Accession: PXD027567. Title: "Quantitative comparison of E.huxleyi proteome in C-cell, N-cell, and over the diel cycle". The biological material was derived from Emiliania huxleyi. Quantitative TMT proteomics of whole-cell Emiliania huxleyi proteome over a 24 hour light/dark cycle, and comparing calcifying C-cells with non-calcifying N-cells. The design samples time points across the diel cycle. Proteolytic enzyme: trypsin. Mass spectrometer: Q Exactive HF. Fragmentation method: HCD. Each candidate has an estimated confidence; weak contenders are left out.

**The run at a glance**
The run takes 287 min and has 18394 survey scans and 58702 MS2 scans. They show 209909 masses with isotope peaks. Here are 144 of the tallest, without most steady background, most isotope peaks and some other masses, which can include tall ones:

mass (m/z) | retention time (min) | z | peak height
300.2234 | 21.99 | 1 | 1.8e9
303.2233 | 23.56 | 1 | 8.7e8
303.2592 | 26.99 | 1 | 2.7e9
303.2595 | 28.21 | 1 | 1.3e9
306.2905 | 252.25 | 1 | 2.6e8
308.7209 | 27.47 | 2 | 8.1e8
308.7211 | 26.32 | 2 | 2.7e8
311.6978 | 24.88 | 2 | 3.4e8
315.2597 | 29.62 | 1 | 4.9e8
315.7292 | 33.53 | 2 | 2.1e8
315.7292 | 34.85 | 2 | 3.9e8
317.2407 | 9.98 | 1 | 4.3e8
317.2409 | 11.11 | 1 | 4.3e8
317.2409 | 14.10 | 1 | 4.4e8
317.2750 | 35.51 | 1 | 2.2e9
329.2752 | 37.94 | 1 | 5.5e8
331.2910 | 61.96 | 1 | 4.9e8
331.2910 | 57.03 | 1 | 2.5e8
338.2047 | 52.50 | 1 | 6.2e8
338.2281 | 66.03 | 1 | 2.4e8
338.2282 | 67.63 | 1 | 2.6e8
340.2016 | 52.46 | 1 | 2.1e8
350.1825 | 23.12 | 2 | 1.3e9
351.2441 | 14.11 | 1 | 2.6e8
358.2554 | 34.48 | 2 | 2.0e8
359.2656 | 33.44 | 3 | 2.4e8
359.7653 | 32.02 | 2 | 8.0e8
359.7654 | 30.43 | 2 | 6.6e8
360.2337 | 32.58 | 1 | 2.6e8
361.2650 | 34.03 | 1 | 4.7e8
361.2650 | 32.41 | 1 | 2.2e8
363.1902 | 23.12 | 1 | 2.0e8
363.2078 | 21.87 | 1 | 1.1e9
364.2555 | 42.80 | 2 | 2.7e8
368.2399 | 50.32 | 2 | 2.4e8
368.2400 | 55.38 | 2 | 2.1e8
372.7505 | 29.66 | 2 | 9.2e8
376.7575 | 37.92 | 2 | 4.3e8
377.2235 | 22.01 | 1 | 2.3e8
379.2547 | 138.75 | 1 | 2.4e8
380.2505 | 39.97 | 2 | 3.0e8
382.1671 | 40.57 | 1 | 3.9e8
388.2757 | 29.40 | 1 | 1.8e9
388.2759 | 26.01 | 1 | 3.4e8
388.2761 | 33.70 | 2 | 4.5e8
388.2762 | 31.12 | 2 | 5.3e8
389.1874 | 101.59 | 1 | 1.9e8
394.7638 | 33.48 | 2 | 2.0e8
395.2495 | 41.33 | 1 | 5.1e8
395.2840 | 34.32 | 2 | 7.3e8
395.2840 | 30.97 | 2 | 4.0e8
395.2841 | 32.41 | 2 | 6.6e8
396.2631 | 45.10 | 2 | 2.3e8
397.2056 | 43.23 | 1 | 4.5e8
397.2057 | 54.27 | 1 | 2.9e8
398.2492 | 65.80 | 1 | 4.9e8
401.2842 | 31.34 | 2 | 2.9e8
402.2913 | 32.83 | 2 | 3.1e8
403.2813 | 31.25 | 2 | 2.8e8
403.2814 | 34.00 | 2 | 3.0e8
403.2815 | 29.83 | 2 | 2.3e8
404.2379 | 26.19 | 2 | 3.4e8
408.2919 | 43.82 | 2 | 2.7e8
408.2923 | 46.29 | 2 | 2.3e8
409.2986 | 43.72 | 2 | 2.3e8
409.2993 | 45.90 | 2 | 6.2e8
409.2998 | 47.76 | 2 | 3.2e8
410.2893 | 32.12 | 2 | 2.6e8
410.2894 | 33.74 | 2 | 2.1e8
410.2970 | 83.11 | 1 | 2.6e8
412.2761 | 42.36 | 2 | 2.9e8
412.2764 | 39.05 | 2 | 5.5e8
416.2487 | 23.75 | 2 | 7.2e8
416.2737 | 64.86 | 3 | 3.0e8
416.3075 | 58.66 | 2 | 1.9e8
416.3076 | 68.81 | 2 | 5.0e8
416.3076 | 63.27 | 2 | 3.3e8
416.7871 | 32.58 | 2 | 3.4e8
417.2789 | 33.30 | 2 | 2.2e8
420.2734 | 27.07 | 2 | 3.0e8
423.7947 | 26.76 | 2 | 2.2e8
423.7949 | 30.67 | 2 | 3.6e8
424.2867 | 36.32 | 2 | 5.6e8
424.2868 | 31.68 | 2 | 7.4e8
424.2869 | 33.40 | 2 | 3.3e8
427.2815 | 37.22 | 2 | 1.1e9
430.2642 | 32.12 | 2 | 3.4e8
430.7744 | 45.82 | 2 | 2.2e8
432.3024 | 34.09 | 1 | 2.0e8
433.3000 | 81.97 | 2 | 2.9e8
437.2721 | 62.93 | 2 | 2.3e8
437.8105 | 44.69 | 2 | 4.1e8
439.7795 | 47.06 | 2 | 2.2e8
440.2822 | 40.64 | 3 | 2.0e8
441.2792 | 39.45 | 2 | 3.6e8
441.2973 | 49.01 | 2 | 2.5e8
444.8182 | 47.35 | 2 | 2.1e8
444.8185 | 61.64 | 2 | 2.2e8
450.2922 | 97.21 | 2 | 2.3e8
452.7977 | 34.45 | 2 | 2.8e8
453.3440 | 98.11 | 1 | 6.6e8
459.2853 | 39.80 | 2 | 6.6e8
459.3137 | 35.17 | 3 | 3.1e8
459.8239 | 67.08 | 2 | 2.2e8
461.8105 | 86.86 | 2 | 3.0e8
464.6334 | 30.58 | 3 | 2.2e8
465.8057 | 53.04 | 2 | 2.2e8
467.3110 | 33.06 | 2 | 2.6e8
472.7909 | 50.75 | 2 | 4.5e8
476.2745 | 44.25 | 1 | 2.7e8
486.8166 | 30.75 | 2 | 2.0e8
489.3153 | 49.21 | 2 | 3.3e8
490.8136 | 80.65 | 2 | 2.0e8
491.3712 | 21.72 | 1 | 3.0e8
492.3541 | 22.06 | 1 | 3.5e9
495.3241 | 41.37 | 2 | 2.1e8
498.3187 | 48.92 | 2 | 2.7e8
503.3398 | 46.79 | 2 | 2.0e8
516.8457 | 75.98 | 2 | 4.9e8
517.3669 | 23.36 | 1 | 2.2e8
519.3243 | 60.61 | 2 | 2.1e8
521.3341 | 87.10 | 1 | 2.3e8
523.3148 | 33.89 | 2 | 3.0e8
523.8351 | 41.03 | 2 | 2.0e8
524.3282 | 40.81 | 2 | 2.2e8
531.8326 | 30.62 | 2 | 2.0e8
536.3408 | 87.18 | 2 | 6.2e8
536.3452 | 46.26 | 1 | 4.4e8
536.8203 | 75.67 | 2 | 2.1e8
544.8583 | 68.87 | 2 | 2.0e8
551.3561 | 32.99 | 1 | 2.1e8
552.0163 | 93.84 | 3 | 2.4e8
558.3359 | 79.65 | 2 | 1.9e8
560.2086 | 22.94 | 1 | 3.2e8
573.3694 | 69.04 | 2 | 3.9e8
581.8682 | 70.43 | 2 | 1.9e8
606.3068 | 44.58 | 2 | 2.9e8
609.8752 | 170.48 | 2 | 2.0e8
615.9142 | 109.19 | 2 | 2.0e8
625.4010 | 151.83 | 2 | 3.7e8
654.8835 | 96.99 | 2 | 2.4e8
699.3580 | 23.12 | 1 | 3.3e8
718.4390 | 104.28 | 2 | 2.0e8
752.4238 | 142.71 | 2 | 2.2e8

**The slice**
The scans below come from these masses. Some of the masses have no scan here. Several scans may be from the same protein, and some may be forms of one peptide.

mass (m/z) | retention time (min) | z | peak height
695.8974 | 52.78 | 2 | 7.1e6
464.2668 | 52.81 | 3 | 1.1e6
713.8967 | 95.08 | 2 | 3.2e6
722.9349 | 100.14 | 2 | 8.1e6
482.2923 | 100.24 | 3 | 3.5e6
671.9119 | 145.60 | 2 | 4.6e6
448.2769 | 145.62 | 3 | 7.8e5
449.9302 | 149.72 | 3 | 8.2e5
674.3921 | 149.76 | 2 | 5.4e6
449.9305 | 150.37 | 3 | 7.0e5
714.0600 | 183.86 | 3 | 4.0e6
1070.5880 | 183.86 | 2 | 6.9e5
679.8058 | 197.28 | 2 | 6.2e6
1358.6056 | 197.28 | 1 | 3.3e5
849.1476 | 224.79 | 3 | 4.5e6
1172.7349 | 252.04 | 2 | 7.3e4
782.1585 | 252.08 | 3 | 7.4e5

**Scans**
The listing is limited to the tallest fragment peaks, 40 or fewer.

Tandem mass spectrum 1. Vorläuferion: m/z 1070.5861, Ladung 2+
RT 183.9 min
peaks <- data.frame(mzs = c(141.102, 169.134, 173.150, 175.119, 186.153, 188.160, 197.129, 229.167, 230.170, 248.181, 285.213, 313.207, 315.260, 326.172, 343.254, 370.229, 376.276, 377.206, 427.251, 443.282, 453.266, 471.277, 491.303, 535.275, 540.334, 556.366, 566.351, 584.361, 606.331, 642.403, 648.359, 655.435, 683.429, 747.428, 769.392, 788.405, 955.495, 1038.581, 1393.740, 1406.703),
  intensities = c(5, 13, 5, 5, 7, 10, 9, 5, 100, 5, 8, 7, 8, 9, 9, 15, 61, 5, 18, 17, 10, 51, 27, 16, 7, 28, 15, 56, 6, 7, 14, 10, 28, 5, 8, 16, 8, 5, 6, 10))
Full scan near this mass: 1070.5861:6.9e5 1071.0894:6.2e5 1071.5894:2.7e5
Best hit: [+229.1629]-M[+15.9949]GTIVPVEISVYDDK[+229.1629], probability 99%
Ions assigned:
y1 376.276
y2 491.303
y3 606.331
y4 769.392
y6 955.495
y10 1393.740
b1 377.206
b3 535.275
b4 648.359
b5 747.428
b2-CH4SO 370.229
b3-CH4SO 471.277
b4-CH4SO 584.361
b5-CH4SO 683.429
p-CH4SO++ 1038.581
int(PVE) 326.172
intact tag 230.170

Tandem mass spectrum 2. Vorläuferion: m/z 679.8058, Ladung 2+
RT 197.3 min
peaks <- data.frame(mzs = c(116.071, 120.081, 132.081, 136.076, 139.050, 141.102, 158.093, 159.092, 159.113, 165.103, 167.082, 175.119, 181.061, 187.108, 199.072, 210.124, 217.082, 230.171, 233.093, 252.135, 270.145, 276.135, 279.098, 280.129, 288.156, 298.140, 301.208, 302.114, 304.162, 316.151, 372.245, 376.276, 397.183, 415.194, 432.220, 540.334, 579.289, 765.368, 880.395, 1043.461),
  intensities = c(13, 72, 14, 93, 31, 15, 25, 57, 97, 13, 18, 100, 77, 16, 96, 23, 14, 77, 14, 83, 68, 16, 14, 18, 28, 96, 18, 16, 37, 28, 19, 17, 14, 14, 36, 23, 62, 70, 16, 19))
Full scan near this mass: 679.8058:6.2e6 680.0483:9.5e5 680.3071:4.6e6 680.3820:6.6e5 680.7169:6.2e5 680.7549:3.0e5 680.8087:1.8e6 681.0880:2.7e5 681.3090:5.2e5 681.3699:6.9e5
Best hit: [+42.0106]-SSVYDWFQER, probability 99%
Ions assigned:
y1 175.119
y2 304.162
y3 432.220
y4 579.289
y5 765.368
y6 880.395
y7 1043.461
b2 217.082
b3 316.151
y1-NH3 158.093
y3-NH3 415.194
b2-H2O 199.072
b3-H2O 298.140
a3 288.156
int(SV-CO) 159.113
int(SV) 187.108
int(FQ) 276.135
int(YD) 279.098
int(DW) 302.114
F immonium 120.081
Y immonium 136.076
W immonium 159.092

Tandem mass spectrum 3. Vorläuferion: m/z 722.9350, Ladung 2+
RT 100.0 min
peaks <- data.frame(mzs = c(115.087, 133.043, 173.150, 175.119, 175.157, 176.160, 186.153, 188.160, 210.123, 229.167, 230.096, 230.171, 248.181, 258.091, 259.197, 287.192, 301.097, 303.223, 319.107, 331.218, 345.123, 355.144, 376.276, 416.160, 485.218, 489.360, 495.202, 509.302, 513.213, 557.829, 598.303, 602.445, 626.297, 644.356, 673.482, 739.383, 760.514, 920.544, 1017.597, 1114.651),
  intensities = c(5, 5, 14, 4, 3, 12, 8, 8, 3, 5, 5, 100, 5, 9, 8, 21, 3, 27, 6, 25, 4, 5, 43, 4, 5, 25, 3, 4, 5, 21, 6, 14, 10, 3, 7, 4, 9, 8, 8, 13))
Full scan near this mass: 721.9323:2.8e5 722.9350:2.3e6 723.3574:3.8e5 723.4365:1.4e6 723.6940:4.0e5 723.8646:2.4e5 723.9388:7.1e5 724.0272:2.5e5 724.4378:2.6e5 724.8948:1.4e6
Best hit: [+229.1629]-TPPC[+57.0215]SALIK[+229.1629], probability 99%
Ions assigned:
y1 376.276
y2 489.360
y3 602.445
y4 673.482
y5 760.514
y6 920.544
y7 1017.597
y7++ 509.302
y8 1114.651
y8++ 557.829
b1 331.218
a1 303.223
int(PC[+57.0215]-CO) 230.096
int(PC[+57.0215]) 258.091
int(C[+57.0215]SA-H2O) 301.097
int(C[+57.0215]SA) 319.107
int(PC[+57.0215]S) 345.123
int(PPC[+57.0215]) 355.144
int(PC[+57.0215]SA) 416.160
int(PPC[+57.0215]SA) 513.213
int(PPC[+57.0215]SAL) 626.297
C(cam) immonium 133.043
intact tag 230.171

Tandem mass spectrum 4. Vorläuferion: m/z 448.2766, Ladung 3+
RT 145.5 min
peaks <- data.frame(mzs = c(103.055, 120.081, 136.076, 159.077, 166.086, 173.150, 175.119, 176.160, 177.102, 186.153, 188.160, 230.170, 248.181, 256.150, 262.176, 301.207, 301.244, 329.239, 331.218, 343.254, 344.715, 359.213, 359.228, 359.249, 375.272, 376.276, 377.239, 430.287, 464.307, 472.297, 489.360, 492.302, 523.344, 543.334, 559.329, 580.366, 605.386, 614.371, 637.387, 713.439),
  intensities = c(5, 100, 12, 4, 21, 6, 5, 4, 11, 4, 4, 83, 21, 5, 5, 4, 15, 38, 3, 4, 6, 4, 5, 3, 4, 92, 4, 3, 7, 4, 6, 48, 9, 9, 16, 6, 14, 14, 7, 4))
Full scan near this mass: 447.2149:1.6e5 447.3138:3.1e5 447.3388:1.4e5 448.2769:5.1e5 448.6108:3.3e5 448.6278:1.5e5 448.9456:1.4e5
Best hit: [+229.1629]-VYLTGGFK[+229.1629], probability 99%
Ions assigned:
y1 376.276
y2 523.344
y2++ 262.176
y3 580.366
y4 637.387
b1 329.239
b2 492.302
b3 605.386
y1-NH3 359.249
a1 301.244
a2 464.307
int(TG) 159.077
F immonium 120.081
Y immonium 136.076
intact tag 230.170

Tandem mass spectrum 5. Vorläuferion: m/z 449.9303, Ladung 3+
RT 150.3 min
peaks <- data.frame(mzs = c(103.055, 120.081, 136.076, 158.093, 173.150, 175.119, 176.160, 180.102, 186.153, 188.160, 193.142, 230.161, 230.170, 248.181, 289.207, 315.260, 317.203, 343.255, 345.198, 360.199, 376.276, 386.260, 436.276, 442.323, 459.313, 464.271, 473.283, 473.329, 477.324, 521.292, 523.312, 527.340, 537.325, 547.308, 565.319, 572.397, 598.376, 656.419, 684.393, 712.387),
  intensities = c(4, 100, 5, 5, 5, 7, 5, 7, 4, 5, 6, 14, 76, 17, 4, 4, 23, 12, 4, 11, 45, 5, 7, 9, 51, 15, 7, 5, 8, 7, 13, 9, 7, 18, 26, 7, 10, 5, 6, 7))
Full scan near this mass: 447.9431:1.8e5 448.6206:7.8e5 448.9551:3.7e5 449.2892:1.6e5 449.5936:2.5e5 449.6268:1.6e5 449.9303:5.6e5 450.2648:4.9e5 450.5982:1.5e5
Best hit: [+229.1629]-SFTFIM[+15.9949]K[+229.1629], probability 99%
Ions assigned:
y1 376.276
y2 523.312
b1 317.203
b2 464.271
b3 565.319
b4 712.387
y2-CH4SO 459.313
y3-CH4SO 572.397
b3-H2O 547.308
a1 289.207
a2 436.276
a3 537.325
a4 684.393
F immonium 120.081
intact tag 230.170

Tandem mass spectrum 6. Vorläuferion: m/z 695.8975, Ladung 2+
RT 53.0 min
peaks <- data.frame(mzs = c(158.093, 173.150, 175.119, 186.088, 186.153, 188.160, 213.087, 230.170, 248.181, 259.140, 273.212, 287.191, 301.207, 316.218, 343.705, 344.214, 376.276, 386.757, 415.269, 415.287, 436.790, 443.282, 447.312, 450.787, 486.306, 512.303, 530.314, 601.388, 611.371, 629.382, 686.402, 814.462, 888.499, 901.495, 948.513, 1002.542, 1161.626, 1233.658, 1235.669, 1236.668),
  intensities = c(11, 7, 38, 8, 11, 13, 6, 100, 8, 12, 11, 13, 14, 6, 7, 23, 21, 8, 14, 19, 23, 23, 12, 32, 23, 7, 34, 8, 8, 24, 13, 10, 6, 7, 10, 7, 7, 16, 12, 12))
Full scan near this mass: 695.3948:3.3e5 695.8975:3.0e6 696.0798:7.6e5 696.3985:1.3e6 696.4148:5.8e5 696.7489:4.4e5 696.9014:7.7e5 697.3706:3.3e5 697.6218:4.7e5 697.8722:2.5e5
Best hit: [+229.1629]-GGVSVGQSTLTR, probability 99%
Ions assigned:
y1 175.119
y9 948.513
b1 287.191
b2 344.214
b3 443.282
b4 530.314
b5 629.382
b6 686.402
b7 814.462
b8 901.495
b9 1002.542
y1-NH3 158.093
y2-NH3 259.140
b4-H2O 512.303
b5-H2O 611.371
a2 316.218
a3 415.287
a5 601.388
int(GQ) 186.088
intact tag 230.170

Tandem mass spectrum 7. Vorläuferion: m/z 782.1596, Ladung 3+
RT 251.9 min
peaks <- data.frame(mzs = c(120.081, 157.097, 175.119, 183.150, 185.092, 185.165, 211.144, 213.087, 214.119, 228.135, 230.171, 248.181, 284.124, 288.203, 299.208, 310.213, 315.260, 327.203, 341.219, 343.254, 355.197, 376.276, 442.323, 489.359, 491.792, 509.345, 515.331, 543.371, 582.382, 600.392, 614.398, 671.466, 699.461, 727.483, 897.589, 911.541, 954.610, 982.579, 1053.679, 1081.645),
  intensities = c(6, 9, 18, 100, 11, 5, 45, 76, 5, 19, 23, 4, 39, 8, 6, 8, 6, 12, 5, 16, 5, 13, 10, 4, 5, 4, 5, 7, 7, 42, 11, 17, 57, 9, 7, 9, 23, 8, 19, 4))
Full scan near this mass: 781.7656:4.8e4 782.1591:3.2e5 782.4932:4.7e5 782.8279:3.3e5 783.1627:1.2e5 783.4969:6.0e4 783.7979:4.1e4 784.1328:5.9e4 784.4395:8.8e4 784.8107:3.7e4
Best hit: [+229.1629]-IVTGVPDAVPIVGGLIVQVLR, probability 99%
Ions assigned:
y1 175.119
y2 288.203
y4 515.331
y5 614.398
y6 727.483
y8 897.589
y9 954.610
y10 1053.679
b1 343.254
b2 442.323
b3 543.371
b4 600.392
b5 699.461
b7 911.541
b8 982.579
b9 1081.645
b4-H2O 582.382
a1 315.260
a5 671.466
int(VGG) 214.119
int(GGL) 228.135
int(PDA) 284.124
int(VPI) 310.213
int(VQV) 327.203
int(IVQ) 341.219
int(TGVP) 355.197
intact tag 230.171

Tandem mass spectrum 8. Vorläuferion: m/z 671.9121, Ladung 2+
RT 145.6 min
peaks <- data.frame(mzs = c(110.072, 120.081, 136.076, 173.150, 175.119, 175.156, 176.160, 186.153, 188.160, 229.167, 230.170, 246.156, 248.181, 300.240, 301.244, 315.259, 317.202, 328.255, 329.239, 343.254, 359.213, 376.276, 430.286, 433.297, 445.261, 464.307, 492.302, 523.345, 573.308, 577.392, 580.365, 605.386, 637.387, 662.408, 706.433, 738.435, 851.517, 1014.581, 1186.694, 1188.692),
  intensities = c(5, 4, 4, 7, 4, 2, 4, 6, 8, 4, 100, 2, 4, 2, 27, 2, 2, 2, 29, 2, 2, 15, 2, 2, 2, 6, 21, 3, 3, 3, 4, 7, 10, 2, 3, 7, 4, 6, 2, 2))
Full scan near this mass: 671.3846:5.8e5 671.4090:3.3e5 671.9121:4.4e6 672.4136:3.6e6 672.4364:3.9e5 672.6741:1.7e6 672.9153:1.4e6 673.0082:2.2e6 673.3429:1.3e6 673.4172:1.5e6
The same neutral mass as scan 4, at another charge and at about the same time. Recurring here: that scan's b1, b2, b3, y1, y2, y3 and y4.
Best hit: [+229.1629]-VYLTGGFK[+229.1629], probability 99%
Ions assigned:
y1 376.276
y2 523.345
y3 580.365
y4 637.387
y5 738.435
y6 851.517
y7 1014.581
b1 329.239
b2 492.302
b3 605.386
b4 706.433
a1 301.244
a2 464.307
a3 577.392
F immonium 120.081
Y immonium 136.076
intact tag 230.170

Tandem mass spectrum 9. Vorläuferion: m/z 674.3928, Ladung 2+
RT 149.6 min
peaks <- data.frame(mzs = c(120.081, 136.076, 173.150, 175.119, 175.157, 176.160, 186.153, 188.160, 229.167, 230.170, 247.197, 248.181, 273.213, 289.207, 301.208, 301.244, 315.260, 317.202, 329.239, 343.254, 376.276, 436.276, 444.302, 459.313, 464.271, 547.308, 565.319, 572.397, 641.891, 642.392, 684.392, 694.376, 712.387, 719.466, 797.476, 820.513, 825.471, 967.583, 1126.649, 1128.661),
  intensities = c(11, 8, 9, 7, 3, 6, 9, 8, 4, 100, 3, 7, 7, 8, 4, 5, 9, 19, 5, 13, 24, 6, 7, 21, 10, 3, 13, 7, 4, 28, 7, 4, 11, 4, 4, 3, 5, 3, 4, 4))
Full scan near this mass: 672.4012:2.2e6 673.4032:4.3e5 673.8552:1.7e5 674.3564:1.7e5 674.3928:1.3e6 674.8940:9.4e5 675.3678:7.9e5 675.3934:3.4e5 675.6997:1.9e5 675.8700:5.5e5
Same neutral mass as scan 5, at another charge. The peaks in common include scan 5's b1, b2, b3, b4 and y1.
Best hit: [+229.1629]-SFTFIM[+15.9949]K[+229.1629], probability 99%
Ions assigned:
y1 376.276
b1 317.202
b2 464.271
b3 565.319
b4 712.387
b5 825.471
y2-CH4SO 459.313
y3-CH4SO 572.397
y4-CH4SO 719.466
y5-CH4SO 820.513
y6-CH4SO 967.583
b3-H2O 547.308
b4-H2O 694.376
a1 289.207
a2 436.276
a4 684.392
a5 797.476
p-CH4SO++ 642.392
F immonium 120.081
intact tag 230.170

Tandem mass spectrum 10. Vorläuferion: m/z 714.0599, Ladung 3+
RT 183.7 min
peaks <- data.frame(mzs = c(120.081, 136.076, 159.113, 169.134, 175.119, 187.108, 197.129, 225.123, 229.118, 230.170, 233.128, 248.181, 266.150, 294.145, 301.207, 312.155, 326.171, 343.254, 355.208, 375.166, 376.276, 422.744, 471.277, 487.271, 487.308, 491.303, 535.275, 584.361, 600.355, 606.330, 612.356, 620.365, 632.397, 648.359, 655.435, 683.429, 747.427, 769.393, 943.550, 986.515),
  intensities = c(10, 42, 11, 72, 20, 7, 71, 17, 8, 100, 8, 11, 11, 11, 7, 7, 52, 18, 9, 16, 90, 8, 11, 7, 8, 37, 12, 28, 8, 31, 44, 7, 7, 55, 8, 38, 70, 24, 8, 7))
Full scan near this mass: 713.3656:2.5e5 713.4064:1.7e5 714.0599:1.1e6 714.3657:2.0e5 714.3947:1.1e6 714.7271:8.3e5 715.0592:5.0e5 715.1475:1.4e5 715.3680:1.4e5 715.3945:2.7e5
Same neutral mass as scan 1, at another charge and at about the same time. Recurring here: scan 1's b3, b4, b5, y1, y2, y3 and y4.
Best hit: [+229.1629]-M[+15.9949]GTIVPVEISVYDDK[+229.1629], probability 99%
Ions assigned:
y1 376.276
y2 491.303
y3 606.330
y4 769.393
b3 535.275
b4 648.359
b5 747.427
b7 943.550
b3-CH4SO 471.277
b4-CH4SO 584.361
b5-CH4SO 683.429
a4 620.365
int(PVE) 326.171
Y immonium 136.076
intact tag 230.170

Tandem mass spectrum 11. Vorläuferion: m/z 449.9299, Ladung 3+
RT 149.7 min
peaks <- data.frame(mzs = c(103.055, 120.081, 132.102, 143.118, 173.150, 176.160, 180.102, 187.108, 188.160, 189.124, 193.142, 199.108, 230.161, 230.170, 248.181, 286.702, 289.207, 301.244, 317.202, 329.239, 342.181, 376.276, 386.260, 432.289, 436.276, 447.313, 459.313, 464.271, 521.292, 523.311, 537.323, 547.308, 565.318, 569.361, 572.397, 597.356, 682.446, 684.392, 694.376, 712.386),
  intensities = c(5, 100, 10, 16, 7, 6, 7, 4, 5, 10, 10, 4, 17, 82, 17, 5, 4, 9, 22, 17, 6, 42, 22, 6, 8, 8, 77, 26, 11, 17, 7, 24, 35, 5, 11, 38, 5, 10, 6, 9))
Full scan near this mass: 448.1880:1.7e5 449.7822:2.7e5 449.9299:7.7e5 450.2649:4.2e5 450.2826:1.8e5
The same precursor as scan 5. Shared peaks include scan 5's b1, b2, b3, b4, y1 and y2.
Best hit: [+229.1629]-SFTFIM[+15.9949]K[+229.1629], probability 99%
Ions assigned:
y1 376.276
y2 523.311
b1 317.202
b2 464.271
b3 565.318
b4 712.386
y2-CH4SO 459.313
y3-CH4SO 572.397
b3-H2O 547.308
b4-H2O 694.376
a1 289.207
a2 436.276
a3 537.323
a4 684.392
F immonium 120.081
intact tag 230.170

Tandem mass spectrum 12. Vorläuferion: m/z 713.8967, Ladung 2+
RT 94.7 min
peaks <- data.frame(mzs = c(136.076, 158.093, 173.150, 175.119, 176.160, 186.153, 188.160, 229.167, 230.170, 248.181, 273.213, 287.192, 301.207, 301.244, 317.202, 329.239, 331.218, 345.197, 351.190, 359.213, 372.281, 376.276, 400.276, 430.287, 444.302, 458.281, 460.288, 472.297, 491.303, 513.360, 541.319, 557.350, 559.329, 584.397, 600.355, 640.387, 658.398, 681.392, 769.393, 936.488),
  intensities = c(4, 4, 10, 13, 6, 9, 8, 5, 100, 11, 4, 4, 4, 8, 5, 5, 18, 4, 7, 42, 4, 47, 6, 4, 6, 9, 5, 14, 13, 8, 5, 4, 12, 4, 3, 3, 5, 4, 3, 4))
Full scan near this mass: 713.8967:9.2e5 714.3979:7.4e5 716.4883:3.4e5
Against scan 1, the neutral mass is about 713.38 Da lighter. Recurring here: scan 1's y1, y2 and y4.
Best hit: [+229.1629]-EISVYDDK[+229.1629], probability 99%
Ions assigned:
y1 376.276
y2 491.303
y4 769.393
b1 359.213
b2 472.297
b3 559.329
b4 658.398
b6 936.488
b3-H2O 541.319
b4-H2O 640.387
a1 331.218
a2 444.302
Y immonium 136.076
intact tag 230.170

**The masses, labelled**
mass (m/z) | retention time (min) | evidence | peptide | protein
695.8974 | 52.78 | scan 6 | [+229.1629]-GGVSVGQSTLTR | petB
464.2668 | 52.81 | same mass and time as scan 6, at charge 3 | [+229.1629]-GGVSVGQSTLTR | petB
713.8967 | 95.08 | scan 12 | [+229.1629]-EISVYDDK[+229.1629] | 50S ribosomal protein L11, chloroplastic (R1FXR7)
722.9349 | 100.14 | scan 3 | [+229.1629]-TPPC[+57.0215]SALIK[+229.1629] | 50S ribosomal protein L11, chloroplastic (R1FXR7)
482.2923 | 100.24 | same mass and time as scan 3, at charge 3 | [+229.1629]-TPPC[+57.0215]SALIK[+229.1629] | 50S ribosomal protein L11, chloroplastic (R1FXR7)
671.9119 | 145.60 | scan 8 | [+229.1629]-VYLTGGFK[+229.1629] | petB
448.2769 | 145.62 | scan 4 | [+229.1629]-VYLTGGFK[+229.1629] | petB
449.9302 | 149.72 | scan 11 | [+229.1629]-SFTFIM[+15.9949]K[+229.1629] | 50S ribosomal protein L11, chloroplastic (R1FXR7)
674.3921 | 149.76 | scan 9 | [+229.1629]-SFTFIM[+15.9949]K[+229.1629] | 50S ribosomal protein L11, chloroplastic (R1FXR7)
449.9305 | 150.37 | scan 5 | [+229.1629]-SFTFIM[+15.9949]K[+229.1629] | 50S ribosomal protein L11, chloroplastic (R1FXR7)
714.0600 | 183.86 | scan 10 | [+229.1629]-M[+15.9949]GTIVPVEISVYDDK[+229.1629] | 50S ribosomal protein L11, chloroplastic (R1FXR7)
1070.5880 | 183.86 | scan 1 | [+229.1629]-M[+15.9949]GTIVPVEISVYDDK[+229.1629] | 50S ribosomal protein L11, chloroplastic (R1FXR7)
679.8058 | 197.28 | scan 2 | [+42.0106]-SSVYDWFQER | petB
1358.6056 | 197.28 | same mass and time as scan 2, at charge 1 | [+42.0106]-SSVYDWFQER | petB
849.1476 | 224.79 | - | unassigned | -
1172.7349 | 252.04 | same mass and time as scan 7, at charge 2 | [+229.1629]-IVTGVPDAVPIVGGLIVQVLR | petB
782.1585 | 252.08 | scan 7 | [+229.1629]-IVTGVPDAVPIVGGLIVQVLR | petB

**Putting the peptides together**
- Scans 1, 3, 5, 9, 10, 11 and 12: 4 peptides of 50S ribosomal protein L11, chloroplastic (EHUX00137_LOCUS15802, R1FXR7). These scans cover residues 94-124 of its 189 residues.
- Scans 2, 4, 6, 7 and 8: 4 peptides of Cytochrome b6 (petB, Q4G3F8). These scans cover residues 2-11, 104-111 and 150-182 of its 215 residues.